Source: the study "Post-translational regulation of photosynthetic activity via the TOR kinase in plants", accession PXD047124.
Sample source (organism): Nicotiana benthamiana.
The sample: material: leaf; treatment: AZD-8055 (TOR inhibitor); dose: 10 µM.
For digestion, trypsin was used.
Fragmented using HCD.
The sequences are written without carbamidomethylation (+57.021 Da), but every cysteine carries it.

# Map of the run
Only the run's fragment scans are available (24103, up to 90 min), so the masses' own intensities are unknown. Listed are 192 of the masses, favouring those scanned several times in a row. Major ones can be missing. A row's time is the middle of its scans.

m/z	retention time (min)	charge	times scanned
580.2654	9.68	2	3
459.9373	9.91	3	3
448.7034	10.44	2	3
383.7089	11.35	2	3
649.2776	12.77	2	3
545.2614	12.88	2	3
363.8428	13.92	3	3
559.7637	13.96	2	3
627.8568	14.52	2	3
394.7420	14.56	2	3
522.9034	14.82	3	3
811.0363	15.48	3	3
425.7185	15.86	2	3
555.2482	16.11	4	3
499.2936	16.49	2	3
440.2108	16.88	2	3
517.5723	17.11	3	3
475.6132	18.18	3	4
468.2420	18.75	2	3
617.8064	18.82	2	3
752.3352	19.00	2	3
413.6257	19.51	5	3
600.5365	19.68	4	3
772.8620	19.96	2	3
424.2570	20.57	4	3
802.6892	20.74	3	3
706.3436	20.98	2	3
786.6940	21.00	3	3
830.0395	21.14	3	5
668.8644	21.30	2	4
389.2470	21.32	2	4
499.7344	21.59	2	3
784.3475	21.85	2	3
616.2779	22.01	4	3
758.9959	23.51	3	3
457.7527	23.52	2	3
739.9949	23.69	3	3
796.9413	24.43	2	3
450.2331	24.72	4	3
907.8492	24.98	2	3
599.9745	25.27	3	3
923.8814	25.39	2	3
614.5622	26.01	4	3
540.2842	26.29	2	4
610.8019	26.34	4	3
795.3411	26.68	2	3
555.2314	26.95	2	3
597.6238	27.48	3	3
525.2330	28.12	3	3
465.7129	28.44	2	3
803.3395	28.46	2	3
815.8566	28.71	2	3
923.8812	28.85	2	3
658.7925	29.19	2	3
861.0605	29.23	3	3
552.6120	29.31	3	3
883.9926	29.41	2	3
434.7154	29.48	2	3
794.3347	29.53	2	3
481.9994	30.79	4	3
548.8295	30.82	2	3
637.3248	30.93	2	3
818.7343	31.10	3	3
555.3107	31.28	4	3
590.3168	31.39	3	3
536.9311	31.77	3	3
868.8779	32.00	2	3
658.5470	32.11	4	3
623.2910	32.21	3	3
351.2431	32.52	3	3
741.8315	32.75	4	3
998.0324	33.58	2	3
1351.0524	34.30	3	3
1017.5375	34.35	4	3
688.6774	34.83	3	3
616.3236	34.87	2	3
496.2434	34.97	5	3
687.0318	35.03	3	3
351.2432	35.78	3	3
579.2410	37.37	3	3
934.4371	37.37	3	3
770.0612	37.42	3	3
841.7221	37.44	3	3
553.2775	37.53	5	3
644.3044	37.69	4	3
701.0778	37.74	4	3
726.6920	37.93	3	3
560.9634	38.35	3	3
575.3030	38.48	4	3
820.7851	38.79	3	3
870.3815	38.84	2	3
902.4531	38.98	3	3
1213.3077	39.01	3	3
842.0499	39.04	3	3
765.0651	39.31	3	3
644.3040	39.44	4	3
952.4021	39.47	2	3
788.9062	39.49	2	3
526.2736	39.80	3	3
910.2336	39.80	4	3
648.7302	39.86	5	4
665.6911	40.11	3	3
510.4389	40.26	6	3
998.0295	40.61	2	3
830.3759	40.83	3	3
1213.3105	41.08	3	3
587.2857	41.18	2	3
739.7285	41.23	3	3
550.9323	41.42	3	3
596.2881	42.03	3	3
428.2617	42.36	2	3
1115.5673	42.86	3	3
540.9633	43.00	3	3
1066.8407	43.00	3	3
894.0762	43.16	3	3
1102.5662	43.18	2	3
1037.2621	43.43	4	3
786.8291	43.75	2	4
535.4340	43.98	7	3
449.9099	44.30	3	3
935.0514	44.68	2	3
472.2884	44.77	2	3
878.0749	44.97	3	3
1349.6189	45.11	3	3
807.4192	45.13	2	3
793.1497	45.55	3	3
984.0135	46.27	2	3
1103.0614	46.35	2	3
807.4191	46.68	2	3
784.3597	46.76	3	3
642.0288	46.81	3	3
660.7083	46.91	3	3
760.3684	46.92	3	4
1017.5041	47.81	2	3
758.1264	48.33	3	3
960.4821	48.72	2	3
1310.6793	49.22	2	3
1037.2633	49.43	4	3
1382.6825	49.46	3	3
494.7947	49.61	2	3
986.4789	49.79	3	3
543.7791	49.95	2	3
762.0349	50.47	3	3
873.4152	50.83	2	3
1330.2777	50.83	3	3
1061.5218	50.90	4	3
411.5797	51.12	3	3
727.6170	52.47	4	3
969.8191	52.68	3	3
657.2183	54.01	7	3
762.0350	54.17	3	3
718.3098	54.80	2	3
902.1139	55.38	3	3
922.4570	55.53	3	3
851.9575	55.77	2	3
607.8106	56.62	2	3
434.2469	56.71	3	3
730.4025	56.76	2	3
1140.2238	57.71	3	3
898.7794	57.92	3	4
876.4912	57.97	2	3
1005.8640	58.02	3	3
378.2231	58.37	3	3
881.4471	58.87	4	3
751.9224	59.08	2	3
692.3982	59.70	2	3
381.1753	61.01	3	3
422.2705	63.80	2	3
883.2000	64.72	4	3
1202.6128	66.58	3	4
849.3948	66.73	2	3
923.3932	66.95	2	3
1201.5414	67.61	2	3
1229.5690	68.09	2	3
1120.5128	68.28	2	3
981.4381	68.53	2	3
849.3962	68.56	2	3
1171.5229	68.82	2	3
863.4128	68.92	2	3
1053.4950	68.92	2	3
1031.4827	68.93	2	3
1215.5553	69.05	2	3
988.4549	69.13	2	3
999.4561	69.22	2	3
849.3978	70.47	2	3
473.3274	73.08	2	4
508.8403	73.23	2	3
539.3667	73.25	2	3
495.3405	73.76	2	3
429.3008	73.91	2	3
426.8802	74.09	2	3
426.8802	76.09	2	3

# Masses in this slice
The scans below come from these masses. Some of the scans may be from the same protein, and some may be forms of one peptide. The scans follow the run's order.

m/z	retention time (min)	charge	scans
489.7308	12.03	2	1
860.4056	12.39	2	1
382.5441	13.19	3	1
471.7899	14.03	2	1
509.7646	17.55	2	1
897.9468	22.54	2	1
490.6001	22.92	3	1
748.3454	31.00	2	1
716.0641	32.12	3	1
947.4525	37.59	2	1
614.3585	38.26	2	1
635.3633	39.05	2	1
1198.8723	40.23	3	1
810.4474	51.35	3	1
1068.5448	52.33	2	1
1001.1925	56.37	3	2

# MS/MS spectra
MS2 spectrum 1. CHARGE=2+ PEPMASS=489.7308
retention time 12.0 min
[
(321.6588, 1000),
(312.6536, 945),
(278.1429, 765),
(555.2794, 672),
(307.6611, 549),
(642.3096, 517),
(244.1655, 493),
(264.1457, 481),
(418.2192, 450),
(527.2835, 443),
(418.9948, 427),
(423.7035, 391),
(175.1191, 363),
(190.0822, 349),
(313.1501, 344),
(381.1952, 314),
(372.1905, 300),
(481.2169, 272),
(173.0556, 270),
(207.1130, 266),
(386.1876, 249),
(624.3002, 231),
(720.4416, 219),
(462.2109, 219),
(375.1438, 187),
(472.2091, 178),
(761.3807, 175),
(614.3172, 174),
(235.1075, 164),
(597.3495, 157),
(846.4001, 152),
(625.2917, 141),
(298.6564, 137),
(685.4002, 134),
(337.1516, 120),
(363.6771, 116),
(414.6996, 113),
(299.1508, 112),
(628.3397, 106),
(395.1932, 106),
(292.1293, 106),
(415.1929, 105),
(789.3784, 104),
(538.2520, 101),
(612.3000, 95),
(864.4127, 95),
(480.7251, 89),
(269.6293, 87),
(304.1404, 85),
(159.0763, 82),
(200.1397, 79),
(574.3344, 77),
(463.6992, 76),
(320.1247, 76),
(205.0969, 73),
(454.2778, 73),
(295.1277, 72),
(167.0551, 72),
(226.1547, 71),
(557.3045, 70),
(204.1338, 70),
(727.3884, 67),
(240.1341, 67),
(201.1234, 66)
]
Possible sequences:
#1 RFNHSFGN: 0.95
From: 30S ribosomal protein S31, chloroplastic (LOC104229391, A0A1U7X1H6, Nicotiana sylvestris)
Ion assignments: y2 190.0822; y3 337.1516; b3 418.2192; b4 555.2794; b4++ 278.1429; b5 642.3096; b5++ 321.6588; b6 789.3784; b6++ 395.1932; b7 846.4001; b7++ 423.7035; y2-NH3 173.0556; y3-NH3 320.1247; b4-NH3 538.2520; b4-NH3++ 269.6293; b5-H2O 624.3002; b5-H2O++ 312.6536; b6-H2O++ 386.1876; b7-H2O++ 414.6996; b7-NH3++ 415.1929; a4 527.2835; a5 614.3172; a6 761.3807; p-H2O++ 480.7251; p-NH3++ 481.2169; int. FG 205.0969; int. SF-CO 207.1130; int. SF 235.1075; int. SFG 292.1293

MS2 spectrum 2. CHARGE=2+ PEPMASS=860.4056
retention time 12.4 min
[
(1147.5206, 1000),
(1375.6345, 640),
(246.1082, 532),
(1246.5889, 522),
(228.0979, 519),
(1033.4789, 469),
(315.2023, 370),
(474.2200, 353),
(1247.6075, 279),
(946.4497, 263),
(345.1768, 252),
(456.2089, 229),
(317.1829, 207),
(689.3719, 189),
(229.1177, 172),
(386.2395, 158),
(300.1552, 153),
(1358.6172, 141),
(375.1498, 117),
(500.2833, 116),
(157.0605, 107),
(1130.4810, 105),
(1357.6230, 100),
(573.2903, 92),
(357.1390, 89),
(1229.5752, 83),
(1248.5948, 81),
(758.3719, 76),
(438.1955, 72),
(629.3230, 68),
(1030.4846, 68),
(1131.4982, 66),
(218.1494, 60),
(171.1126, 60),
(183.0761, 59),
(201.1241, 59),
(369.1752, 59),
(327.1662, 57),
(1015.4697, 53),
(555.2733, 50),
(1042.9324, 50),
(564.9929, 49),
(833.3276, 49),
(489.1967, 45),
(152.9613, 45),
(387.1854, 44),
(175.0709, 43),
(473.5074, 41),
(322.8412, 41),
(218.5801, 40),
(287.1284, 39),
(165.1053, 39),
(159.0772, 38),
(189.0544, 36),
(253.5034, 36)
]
Possible sequences:
#1 SSAVEVNSSTEENAPAK: 0.99
From: COP1-interacting protein 7 (LOC107802626, A0A1S4AY87, Nicotiana tabacum)
Ion assignments: y2 218.1494; y3 315.2023; y4 386.2395; y5 500.2833; y6 629.3230; y7 758.3719; y9 946.4497; y10 1033.4789; y11 1147.5206; y12 1246.5889; y13 1375.6345; b2 175.0709; b3 246.1082; b4 345.1768; b5 474.2200; b6 573.2903; y2-NH3 201.1241; y10-H2O 1015.4697; y12-NH3 1229.5752; y13-H2O 1357.6230; y13-NH3 1358.6172; b2-H2O 157.0605; b3-H2O 228.0979; b4-H2O 327.1662; b5-H2O 456.2089; b6-H2O 555.2733; a4 317.1829; int. SA 159.0772; int. AV 171.1126; int. VE 229.1177; int. AVE 300.1552; int. SAVE 387.1854

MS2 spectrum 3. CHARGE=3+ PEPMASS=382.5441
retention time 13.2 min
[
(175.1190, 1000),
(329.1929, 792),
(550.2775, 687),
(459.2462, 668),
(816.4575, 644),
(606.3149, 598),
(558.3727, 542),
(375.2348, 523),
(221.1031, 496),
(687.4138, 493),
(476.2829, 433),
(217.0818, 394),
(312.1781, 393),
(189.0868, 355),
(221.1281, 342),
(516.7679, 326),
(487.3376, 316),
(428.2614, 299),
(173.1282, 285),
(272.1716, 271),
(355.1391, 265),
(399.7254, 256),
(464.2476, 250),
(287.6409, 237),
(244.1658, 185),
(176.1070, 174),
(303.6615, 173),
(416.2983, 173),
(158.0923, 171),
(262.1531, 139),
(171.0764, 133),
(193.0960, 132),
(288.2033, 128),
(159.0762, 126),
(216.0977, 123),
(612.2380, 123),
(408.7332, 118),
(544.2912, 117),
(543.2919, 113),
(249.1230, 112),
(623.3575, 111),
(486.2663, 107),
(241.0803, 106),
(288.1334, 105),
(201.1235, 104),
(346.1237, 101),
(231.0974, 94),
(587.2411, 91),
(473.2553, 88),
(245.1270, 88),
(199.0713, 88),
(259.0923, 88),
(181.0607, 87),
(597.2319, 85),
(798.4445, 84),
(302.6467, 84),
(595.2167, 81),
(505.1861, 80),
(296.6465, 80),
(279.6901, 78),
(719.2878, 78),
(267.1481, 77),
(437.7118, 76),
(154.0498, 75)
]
Possible sequences:
#1 LSEEEAAKLR: 0.99
From: Acyl-coenzyme A oxidase (LOC104233747, A0A1U7X3Q7, Nicotiana sylvestris)
Ion assignments: y1 175.1190; y2 288.2033; y3 416.2983; y4 487.3376; y5 558.3727; y5++ 279.6901; y6 687.4138; y7 816.4575; y7++ 408.7332; y8++ 473.2553; y9++ 516.7679; b2 201.1235; y1-NH3 158.0923; y7-H2O 798.4445; y7-H2O++ 399.7254; y8-H2O++ 464.2476; a2 173.1282; int. SEE 346.1237

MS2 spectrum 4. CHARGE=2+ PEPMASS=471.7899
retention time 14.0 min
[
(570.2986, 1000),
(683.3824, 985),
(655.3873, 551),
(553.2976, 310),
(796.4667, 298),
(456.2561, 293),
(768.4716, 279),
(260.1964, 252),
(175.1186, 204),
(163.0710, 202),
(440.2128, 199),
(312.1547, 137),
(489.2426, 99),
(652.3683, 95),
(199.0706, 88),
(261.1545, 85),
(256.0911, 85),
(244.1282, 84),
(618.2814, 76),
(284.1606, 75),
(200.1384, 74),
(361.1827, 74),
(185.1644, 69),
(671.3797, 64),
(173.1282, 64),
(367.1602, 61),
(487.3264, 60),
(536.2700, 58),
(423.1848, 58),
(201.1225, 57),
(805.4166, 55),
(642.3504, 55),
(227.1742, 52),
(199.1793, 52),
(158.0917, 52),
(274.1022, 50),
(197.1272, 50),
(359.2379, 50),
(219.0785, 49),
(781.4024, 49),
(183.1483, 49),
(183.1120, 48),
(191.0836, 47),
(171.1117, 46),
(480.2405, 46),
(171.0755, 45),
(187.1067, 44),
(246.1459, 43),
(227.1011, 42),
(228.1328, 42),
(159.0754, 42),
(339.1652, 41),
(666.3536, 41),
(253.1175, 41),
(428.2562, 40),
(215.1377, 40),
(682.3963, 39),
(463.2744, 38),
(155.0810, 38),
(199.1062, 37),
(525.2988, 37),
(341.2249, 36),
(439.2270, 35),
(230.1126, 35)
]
Possible sequences:
#1 RIADNIIK: 0.90
From: Uncharacterized protein LOC104236218 (LOC104236218, A0A1U7XFH0, Nicotiana sylvestris)
Ion assignments: y2 260.1964; y4 487.3264; b3 341.2249; b4 456.2561; b5 570.2986; b6 683.3824; b7 796.4667; b4-NH3 439.2270; b6-NH3 666.3536; a6 655.3873; a7 768.4716; p-NH3++ 463.2744; int. II-CO 199.1793; int. NI-CO 200.1384; int. II 227.1742; int. NI 228.1328

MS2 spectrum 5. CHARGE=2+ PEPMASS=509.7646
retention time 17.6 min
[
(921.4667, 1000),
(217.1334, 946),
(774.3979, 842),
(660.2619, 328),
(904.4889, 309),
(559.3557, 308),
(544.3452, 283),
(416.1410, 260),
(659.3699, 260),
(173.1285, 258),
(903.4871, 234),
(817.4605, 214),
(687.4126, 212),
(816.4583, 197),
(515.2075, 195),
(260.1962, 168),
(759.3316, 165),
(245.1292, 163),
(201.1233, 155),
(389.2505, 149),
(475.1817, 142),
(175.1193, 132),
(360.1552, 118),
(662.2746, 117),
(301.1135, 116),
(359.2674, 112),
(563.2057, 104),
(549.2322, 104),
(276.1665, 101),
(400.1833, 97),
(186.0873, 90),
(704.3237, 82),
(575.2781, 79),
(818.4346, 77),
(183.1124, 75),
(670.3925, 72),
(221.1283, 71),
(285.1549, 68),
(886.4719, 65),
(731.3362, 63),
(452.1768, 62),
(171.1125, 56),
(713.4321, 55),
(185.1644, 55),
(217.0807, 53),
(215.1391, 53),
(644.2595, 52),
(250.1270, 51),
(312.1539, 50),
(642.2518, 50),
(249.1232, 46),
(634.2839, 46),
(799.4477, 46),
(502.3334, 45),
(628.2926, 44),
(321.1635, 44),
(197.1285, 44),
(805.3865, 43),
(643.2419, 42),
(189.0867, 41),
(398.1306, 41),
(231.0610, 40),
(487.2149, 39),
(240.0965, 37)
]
Possible sequences:
#1 PFDDGQVIK: 0.99
From: 30S ribosomal protein S31, chloroplastic (LOC104229391, A0A1U7X1H6, Nicotiana sylvestris)
Ion assignments: y2 260.1962; y3 359.2674; y5 544.3452; y6 659.3699; y7 774.3979; y8 921.4667; b2 245.1292; b3 360.1552; b4 475.1817; b6 660.2619; b7 759.3316; b6-H2O 642.2518; b6-NH3 643.2419; a2 217.1334; a7 731.3362; int. GQ 186.0873; int. DD 231.0610; int. GQV 285.1549; int. DGQ 301.1135; int. DGQV 400.1833; int. DDGQ 416.1410

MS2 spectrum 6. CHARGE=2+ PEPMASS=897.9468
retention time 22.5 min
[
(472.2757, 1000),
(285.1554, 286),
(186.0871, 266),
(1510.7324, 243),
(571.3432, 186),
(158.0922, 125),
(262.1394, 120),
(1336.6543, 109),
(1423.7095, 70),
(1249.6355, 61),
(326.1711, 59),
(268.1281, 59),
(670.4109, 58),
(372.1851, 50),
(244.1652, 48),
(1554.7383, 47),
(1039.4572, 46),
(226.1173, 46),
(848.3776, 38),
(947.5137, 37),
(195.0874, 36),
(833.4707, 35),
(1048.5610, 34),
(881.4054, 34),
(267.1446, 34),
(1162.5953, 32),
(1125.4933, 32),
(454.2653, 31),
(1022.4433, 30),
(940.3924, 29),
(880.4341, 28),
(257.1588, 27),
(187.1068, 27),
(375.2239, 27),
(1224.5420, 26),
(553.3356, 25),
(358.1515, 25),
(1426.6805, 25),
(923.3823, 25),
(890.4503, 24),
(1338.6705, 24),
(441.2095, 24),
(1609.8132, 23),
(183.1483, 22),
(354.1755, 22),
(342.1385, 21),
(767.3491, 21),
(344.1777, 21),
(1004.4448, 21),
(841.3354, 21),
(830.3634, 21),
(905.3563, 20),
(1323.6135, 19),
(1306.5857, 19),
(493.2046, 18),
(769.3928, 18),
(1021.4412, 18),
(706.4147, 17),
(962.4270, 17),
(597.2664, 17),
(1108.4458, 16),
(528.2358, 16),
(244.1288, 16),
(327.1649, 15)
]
Possible sequences:
#1 NAVSSSSNTNYVVPLDK: 0.99
From: Uncharacterized protein LOC104236218 (LOC104236218, A0A1U7XFH0, Nicotiana sylvestris)
Ion assignments: y2 262.1394; y3 375.2239; y4 472.2757; y5 571.3432; y6 670.4109; y7 833.4707; y8 947.5137; y9 1048.5610; y10 1162.5953; y11 1249.6355; y12 1336.6543; y13 1423.7095; y14 1510.7324; y15 1609.8132; b2 186.0871; b3 285.1554; b4 372.1851; b9 848.3776; b10 962.4270; b11 1125.4933; b12 1224.5420; b13 1323.6135; y2-H2O 244.1288; y4-H2O 454.2653; y5-H2O 553.3356; b3-H2O 267.1446; b3-NH3 268.1281; b4-H2O 354.1755; b5-H2O 441.2095; b6-H2O 528.2358; b9-H2O 830.3634; b11-NH3 1108.4458; b13-NH3 1306.5857; a2 158.0922; a3 257.1588; int. VS 187.1068; int. PLD 326.1711; int. NTNY 493.2046

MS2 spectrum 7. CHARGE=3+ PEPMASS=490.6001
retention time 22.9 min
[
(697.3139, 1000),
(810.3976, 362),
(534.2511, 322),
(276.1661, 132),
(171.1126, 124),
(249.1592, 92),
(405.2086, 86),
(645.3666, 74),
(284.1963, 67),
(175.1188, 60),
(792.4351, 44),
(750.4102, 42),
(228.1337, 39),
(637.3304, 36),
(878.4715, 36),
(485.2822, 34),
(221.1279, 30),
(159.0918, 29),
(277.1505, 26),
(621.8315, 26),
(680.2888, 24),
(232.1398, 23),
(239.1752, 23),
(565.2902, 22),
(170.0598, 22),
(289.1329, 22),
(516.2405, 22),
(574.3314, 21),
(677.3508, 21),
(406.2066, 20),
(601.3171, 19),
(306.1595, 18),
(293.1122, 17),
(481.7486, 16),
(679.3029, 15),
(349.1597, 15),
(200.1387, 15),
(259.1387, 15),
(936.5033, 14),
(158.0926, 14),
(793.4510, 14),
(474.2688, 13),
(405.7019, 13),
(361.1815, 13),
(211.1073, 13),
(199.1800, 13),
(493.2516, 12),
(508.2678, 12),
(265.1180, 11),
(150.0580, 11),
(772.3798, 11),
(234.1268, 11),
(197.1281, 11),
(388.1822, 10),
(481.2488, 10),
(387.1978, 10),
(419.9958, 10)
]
Possible sequences:
#1 VQIGGHQLYIEGR: 0.90
From: G3BP-like protein isoform X1 (LOC107781059, A0A1S3YY96, Nicotiana tabacum)
Ion assignments: y1 175.1188; y2 232.1398; y3 361.1815; y4 474.2688; y5 637.3304; y6 750.4102; y7 878.4715; y8++ 508.2678; y10++ 565.2902; y11++ 621.8315; b2 228.1337; y1-NH3 158.0926; y12-NH3++ 677.3508; b2-NH3 211.1073; a2 200.1387

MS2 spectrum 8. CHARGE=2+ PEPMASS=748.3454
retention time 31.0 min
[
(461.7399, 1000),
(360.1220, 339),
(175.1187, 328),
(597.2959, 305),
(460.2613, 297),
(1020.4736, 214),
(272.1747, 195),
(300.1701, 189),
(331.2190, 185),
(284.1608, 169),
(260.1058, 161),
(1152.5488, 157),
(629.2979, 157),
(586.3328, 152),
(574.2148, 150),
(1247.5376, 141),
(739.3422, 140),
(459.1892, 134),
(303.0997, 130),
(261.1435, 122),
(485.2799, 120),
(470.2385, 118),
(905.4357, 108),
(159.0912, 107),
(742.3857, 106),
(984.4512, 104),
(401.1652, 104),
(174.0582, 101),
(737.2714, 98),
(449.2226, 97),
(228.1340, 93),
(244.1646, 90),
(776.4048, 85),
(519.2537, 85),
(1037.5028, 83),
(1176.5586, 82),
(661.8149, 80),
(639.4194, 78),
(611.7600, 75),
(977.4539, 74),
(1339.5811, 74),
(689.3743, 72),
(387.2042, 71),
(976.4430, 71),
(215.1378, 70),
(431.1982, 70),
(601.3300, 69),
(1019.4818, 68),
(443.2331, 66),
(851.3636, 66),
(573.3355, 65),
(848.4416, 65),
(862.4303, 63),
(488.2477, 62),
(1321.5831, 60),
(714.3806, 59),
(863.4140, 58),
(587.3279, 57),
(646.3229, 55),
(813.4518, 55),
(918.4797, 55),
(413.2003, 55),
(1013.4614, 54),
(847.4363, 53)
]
Possible sequences:
#1 [Acetyl]-MEGVDYLADERR: 0.99
From: Acyl-coenzyme A oxidase (LOC104233747, A0A1U7X3Q7, Nicotiana sylvestris)
Ion assignments: y1 175.1187; y2 331.2190; y3 460.2613; y5 646.3229; y7++ 461.7399; y8 1037.5028; y8++ 519.2537; y10++ 597.2959; y11++ 661.8149; b1 174.0582; b2 303.0997; b3 360.1220; b4 459.1892; b5 574.2148; b6 737.2714; b11 1321.5831; y3-NH3 443.2331; y5-NH3 629.2979; y6-NH3 742.3857; y7-NH3 905.4357; y8-H2O 1019.4818; y8-NH3 1020.4736; y10-NH3 1176.5586; p-H2O++ 739.3422; int. EGVD 401.1652

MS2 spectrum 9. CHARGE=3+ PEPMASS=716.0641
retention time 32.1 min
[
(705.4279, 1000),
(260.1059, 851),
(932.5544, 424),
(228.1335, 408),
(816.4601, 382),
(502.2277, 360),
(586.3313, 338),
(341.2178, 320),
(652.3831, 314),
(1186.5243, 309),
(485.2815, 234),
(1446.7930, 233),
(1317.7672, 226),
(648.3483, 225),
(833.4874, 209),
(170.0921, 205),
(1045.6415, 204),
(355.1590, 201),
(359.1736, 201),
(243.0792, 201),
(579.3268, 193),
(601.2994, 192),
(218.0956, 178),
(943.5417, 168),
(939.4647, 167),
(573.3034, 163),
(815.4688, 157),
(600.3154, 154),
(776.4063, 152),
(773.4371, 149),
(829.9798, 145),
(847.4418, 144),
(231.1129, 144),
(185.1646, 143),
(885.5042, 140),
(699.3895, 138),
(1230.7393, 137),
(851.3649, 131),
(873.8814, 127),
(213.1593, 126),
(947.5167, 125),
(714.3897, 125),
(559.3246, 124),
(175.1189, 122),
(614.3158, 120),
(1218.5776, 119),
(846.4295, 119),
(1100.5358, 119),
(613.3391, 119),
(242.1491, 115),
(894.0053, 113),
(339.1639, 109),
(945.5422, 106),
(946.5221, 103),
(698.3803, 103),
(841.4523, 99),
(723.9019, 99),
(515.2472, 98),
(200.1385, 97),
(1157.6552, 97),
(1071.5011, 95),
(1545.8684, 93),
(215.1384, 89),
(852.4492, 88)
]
Possible sequences:
#1 SRDQIVNLHYM[Oxidation]LSKAVVR as its M+1 isotope: 0.30
From: RNA cytidine acetyltransferase (LOC104248816, A0A1U7YH55, Nicotiana sylvestris), if the peptide is right
Ion assignments: y1 175.1189; y12 1446.7930; y12++ 723.9019; y13 1545.8684; y13++ 773.4371; y14++ 829.9798; y15++ 894.0053; b3 359.1736; b5 600.3154; b6 699.3895; y15-NH3++ 885.5042

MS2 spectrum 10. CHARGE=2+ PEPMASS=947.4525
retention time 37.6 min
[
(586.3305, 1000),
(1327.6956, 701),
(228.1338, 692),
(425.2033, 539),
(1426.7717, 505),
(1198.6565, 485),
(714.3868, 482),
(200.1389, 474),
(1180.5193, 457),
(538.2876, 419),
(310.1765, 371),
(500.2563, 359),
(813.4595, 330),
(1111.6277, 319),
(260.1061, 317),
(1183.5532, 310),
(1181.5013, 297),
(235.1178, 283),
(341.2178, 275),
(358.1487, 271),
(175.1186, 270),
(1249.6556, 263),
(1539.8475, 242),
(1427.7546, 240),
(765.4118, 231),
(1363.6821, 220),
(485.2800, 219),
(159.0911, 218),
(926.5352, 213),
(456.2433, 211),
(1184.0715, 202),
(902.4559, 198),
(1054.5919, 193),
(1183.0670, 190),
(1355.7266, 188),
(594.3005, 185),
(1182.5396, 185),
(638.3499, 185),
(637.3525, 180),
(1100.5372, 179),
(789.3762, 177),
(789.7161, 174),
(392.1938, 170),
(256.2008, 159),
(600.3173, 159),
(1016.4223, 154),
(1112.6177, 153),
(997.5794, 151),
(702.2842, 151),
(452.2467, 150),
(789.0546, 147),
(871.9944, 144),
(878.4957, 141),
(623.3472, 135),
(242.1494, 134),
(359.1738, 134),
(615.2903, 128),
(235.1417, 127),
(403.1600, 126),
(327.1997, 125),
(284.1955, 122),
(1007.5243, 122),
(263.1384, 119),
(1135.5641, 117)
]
Possible sequences:
#1 [Gln->pyro-Glu]-QFGSQNGGQEIQVIDYK: 0.99
From: Acyl-coenzyme A oxidase (LOC104233747, A0A1U7X3Q7, Nicotiana sylvestris)
Ion assignments: y2 310.1765; y3 425.2033; y4 538.2876; y5 637.3525; y6 765.4118; y7 878.4957; y11 1249.6556; y12 1363.6821; b4 403.1600; b7 702.2842

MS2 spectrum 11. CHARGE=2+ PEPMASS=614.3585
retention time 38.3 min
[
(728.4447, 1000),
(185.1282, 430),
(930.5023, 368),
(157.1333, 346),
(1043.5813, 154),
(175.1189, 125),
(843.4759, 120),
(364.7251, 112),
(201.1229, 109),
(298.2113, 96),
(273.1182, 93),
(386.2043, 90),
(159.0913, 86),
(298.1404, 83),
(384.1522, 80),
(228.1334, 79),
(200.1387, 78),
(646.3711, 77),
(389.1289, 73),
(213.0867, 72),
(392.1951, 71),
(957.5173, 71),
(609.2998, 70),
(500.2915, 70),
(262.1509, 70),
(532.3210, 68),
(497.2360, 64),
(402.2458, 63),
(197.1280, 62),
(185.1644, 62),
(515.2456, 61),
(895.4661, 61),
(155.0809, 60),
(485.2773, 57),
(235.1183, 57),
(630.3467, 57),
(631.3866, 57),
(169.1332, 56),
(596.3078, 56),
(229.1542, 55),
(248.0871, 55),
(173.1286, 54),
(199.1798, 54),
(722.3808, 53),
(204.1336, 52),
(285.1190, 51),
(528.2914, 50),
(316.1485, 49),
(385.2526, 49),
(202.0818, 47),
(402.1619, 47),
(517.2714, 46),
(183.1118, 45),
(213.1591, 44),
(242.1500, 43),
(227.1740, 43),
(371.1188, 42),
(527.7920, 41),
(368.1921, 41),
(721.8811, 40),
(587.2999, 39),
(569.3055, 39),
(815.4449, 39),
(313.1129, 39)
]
Possible sequences:
#1 ALLSDPVFRPL: 0.99
From: L-ascorbate peroxidase 1, cytosolic (LOC104232845, A0A1U7XD90, Nicotiana sylvestris)
Ion assignments: y2 229.1542; y3 385.2526; y4 532.3210; y5 631.3866; y6 728.4447; y6++ 364.7251; y8 930.5023; y9 1043.5813; b2 185.1282; b3 298.2113; b9++ 500.2915; a2 157.1333; int. PV-CO 169.1332; int. LS-CO 173.1286; int. LS-H2O 183.1118; int. PV 197.1280; int. LL-CO 199.1798; int. LS 201.1229; int. DP 213.0867; int. LL 227.1740; int. LSD-H2O 298.1404; int. LSD 316.1485

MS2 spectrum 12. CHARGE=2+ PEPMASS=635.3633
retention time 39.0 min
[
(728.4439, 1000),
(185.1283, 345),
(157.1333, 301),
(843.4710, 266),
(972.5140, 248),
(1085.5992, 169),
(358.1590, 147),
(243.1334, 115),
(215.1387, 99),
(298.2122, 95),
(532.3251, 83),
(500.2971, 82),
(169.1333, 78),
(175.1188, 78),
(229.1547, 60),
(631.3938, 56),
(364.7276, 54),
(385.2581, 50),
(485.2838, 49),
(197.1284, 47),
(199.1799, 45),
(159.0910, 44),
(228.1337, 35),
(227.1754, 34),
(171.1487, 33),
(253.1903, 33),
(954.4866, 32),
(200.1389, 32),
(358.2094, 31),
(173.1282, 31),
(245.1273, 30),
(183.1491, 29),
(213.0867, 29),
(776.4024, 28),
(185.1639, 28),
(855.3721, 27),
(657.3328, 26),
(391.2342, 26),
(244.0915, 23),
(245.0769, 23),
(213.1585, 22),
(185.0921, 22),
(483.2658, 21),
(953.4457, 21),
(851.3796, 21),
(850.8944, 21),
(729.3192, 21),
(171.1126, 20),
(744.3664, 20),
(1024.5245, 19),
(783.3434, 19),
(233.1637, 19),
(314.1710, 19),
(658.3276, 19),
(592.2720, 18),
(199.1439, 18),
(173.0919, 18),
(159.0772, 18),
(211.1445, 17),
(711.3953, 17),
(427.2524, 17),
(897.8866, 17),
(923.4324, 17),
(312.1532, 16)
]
Possible sequences:
#1 ALLEDPVFRPL: 0.99
From: a variant or close relative of L-ascorbate peroxidase 1, cytosolic (LOC104232845, A0A1U7XD90, Nicotiana sylvestris)
Ion assignments: y2 229.1547; y3 385.2581; y4 532.3251; y5 631.3938; y6 728.4439; y6++ 364.7276; y7 843.4710; y8 972.5140; y9 1085.5992; b2 185.1283; b3 298.2122; b4 427.2524; y2-H2O 211.1445; a2 157.1333; int. PV-CO 169.1333; int. DP-CO 185.0921; int. PV 197.1284; int. LL-CO 199.1799; int. DP 213.0867; int. LE-CO 215.1387; int. LL 227.1754; int. LE 243.1334; int. ED 245.0769; int. DPV 312.1532; int. LED 358.1590; int. PVFR 500.2971

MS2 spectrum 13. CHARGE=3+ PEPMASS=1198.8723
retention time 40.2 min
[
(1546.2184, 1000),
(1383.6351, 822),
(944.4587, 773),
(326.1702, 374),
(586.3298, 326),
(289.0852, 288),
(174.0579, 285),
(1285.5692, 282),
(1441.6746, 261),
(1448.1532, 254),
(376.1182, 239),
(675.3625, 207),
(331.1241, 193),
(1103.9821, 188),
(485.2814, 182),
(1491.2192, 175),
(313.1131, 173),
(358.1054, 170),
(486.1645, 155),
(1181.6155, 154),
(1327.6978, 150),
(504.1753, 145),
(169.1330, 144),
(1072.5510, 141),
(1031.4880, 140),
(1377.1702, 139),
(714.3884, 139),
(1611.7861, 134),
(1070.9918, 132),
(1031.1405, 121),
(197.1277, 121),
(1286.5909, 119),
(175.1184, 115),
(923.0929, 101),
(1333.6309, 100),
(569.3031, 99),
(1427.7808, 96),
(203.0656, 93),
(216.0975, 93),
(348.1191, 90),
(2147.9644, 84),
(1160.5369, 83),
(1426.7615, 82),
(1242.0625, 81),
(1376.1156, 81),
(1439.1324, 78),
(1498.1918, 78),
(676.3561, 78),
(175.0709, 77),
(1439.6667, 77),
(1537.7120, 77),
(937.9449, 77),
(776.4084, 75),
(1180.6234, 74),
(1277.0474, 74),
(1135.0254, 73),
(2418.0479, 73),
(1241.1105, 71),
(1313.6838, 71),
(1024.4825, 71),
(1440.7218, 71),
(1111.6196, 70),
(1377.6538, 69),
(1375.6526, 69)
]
Possible sequences:
#1 [Acetyl]-MDSQPVEPVSYICGDCGQENTLKPGDVIQCR: 0.99
From: DNA-directed RNA polymerases II, IV and V subunit 12 (LOC107781327, A0A1S3YYT4, Nicotiana tabacum)
Ion assignments: y1 175.1184; y5 675.3625; y8 944.4587; y9 1072.5510; y16++ 937.9449; y19++ 1103.9821; y20++ 1160.5369; y21++ 1242.0625; y22++ 1285.5692; y24++ 1383.6351; y25++ 1448.1532; y27++ 1546.2184; b1 174.0579; b2 289.0852; b3 376.1182; b4 504.1753; y22-NH3++ 1277.0474; y25-H2O++ 1439.1324; y27-NH3++ 1537.7120; b3-H2O 358.1054; b4-H2O 486.1645; a3 348.1191; int. PV-CO 169.1330; int. DS-CO 175.0709; int. PV 197.1277; int. DS 203.0656; int. SQ 216.0975; int. DSQ-H2O 313.1131; int. PVE 326.1702; int. DSQ 331.1241

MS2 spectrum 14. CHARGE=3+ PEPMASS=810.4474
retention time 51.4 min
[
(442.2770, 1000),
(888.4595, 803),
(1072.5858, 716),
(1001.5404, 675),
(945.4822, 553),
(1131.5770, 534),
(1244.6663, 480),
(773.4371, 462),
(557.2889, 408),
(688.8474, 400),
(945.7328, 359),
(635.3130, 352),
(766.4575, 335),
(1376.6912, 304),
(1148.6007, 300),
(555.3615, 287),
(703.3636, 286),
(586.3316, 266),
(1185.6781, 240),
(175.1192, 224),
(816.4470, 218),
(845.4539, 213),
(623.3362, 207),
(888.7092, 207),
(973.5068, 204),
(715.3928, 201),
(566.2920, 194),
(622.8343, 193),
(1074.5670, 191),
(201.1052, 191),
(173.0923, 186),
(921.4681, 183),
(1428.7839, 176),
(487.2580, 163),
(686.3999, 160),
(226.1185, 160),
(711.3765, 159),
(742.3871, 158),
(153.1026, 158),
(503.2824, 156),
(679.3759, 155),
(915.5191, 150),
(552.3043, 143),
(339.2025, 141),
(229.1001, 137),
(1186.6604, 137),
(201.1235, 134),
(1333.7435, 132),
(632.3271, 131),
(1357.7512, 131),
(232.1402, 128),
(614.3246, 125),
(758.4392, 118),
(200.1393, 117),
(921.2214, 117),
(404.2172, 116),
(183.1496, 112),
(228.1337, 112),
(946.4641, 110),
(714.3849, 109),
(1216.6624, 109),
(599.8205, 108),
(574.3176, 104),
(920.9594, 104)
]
Possible sequences:
#1 RSVYEPLQTGLIAIDSMIPIGR: 0.99
From: ATP synthase subunit alpha, chloroplastic (atpA, Q3C1H4, Nicotiana sylvestris)
Ion assignments: y1 175.1192; y2 232.1402; y4 442.2770; y5 555.3615; y6 686.3999; y7 773.4371; y8 888.4595; y9 1001.5404; y10 1072.5858; y11 1185.6781; b5 635.3130; b7 845.4539; b8 973.5068; b8++ 487.2580; b9 1074.5670; b10 1131.5770; b10++ 566.2920; b11 1244.6663; b11++ 622.8343; b12 1357.7512; b12++ 679.3759; b13 1428.7839; b10-H2O++ 557.2889; b11-NH3++ 614.3246; a11 1216.6624; int. PLQ 339.2025; b11++ 13C 623.3362

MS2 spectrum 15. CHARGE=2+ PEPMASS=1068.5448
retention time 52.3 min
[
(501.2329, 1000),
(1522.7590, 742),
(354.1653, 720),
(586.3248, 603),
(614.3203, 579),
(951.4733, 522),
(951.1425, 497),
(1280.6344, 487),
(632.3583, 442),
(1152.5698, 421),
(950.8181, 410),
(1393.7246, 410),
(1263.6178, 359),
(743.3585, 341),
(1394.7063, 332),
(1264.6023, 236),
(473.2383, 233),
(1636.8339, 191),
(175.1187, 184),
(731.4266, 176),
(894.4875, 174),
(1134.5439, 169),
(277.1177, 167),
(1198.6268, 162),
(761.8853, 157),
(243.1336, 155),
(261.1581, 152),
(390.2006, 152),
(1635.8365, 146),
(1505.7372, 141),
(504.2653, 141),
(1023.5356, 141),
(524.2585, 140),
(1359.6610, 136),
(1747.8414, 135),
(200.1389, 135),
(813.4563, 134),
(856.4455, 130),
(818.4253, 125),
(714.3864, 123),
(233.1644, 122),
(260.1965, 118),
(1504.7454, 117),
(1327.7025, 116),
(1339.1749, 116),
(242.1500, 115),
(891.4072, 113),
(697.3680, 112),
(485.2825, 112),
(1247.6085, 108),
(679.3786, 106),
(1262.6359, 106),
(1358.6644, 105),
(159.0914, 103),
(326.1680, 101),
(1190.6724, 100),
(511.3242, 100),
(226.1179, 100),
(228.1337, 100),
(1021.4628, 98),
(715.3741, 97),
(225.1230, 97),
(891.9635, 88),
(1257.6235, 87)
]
Possible sequences:
#1 [Gln->pyro-Glu]-QLEFIEIQEEYVKDELK: 0.99
From: 26S proteasome regulatory subunit 6B homolog (LOC104240363, A0A1U7XN88, Nicotiana sylvestris)
Ion assignments: y2 260.1965; y4 504.2653; y5 632.3583; y6 731.4266; y7 894.4875; y8 1023.5356; y9 1152.5698; y10 1280.6344; y11 1393.7246; y11++ 697.3680; y12 1522.7590; y12++ 761.8853; y13 1635.8365; y13++ 818.4253; y14++ 891.9635; b2 225.1230; b3 354.1653; b4 501.2329; b5 614.3203; b6 743.3585; b7 856.4455; b14 1747.8414; y10-H2O 1262.6359; y10-NH3 1263.6178; y12-NH3 1505.7372; a3 326.1680; a4 473.2383; a5 586.3248; int. FI-CO 233.1644; int. IQ 242.1500; int. LE 243.1336; int. FI 261.1581; int. EF 277.1177; int. LEF 390.2006; y13 13C 1636.8339

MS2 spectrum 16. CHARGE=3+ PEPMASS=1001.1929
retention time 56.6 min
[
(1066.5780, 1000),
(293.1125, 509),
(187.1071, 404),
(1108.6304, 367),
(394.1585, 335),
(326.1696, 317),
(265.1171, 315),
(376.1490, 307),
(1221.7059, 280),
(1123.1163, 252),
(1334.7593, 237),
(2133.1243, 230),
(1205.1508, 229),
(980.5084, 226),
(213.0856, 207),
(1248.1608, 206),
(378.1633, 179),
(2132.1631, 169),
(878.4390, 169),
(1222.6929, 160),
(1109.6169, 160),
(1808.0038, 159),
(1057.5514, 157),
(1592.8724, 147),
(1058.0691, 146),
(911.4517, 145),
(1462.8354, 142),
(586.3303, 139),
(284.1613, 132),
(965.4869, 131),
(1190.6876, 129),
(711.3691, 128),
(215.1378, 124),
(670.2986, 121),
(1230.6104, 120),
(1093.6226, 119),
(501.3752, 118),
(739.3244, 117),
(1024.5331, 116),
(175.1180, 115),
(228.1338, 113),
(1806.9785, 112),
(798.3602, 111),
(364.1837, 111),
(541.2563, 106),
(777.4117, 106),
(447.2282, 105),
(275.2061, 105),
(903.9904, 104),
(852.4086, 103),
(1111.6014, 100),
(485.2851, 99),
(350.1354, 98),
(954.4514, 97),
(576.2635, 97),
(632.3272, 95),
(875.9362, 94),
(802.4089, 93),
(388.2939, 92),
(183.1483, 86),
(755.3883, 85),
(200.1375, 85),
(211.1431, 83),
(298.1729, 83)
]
Possible sequences: unassigned

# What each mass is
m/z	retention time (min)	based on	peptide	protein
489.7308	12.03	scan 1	RFNHSFGN	30S ribosomal protein S31, chloroplastic (A0A1U7X1H6)
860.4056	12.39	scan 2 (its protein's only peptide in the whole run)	SSAVEVNSSTEENAPAK	COP1-interacting protein 7 (A0A1S4AY87) (rests on one peptide)
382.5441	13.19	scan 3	LSEEEAAKLR	Acyl-coenzyme A oxidase (A0A1U7X3Q7)
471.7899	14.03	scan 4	RIADNIIK	Uncharacterized protein LOC104236218 (A0A1U7XFH0)
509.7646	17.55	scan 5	PFDDGQVIK	30S ribosomal protein S31, chloroplastic (A0A1U7X1H6)
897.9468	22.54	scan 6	NAVSSSSNTNYVVPLDK	Uncharacterized protein LOC104236218 (A0A1U7XFH0)
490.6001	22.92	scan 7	VQIGGHQLYIEGR	G3BP-like protein isoform X1 (A0A1S3YY96)
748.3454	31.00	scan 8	[Acetyl]-MEGVDYLADERR	Acyl-coenzyme A oxidase (A0A1U7X3Q7)
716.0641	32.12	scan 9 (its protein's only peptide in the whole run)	SRDQIVNLHYM[Oxidation]LSKAVVR as its M+1 isotope (only a guess)	RNA cytidine acetyltransferase (A0A1U7YH55), if the peptide is right (rests on one peptide)
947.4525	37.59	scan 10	[Gln->pyro-Glu]-QFGSQNGGQEIQVIDYK	Acyl-coenzyme A oxidase (A0A1U7X3Q7)
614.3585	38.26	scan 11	ALLSDPVFRPL	L-ascorbate peroxidase 1, cytosolic (A0A1U7XD90)
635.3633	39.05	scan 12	ALLEDPVFRPL	a variant or close relative of L-ascorbate peroxidase 1, cytosolic (A0A1U7XD90)
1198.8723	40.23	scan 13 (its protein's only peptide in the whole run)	[Acetyl]-MDSQPVEPVSYICGDCGQENTLKPGDVIQCR	DNA-directed RNA polymerases II, IV and V subunit 12 (A0A1S3YYT4) (rests on one peptide)
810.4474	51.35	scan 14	RSVYEPLQTGLIAIDSMIPIGR	atpA
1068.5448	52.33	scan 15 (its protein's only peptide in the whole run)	[Gln->pyro-Glu]-QLEFIEIQEEYVKDELK	26S proteasome regulatory subunit 6B homolog (A0A1U7XN88) (rests on one peptide)
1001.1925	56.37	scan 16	unknown	-

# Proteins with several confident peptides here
- Scans 1 and 5: 2 peptides of 30S ribosomal protein S31, chloroplastic (LOC104229391, A0A1U7X1H6, Nicotiana sylvestris). These scans cover residues 68-75 and 101-109 of its 114 residues.
- Scans 3, 8 and 10: 3 peptides of Acyl-coenzyme A oxidase (LOC104233747, A0A1U7X3Q7, Nicotiana sylvestris). These scans cover residues 1-12, 81-90 and 312-328 of its 664 residues.
- Scans 4 and 6: 2 peptides of Uncharacterized protein LOC104236218 (LOC104236218, A0A1U7XFH0, Nicotiana sylvestris). These scans cover residues 69-85 and 105-112 of its 211 residues.
- Scans 11 and 12: 2 peptides of L-ascorbate peroxidase 1, cytosolic (LOC104232845, A0A1U7XD90, Nicotiana sylvestris) or of its close relatives.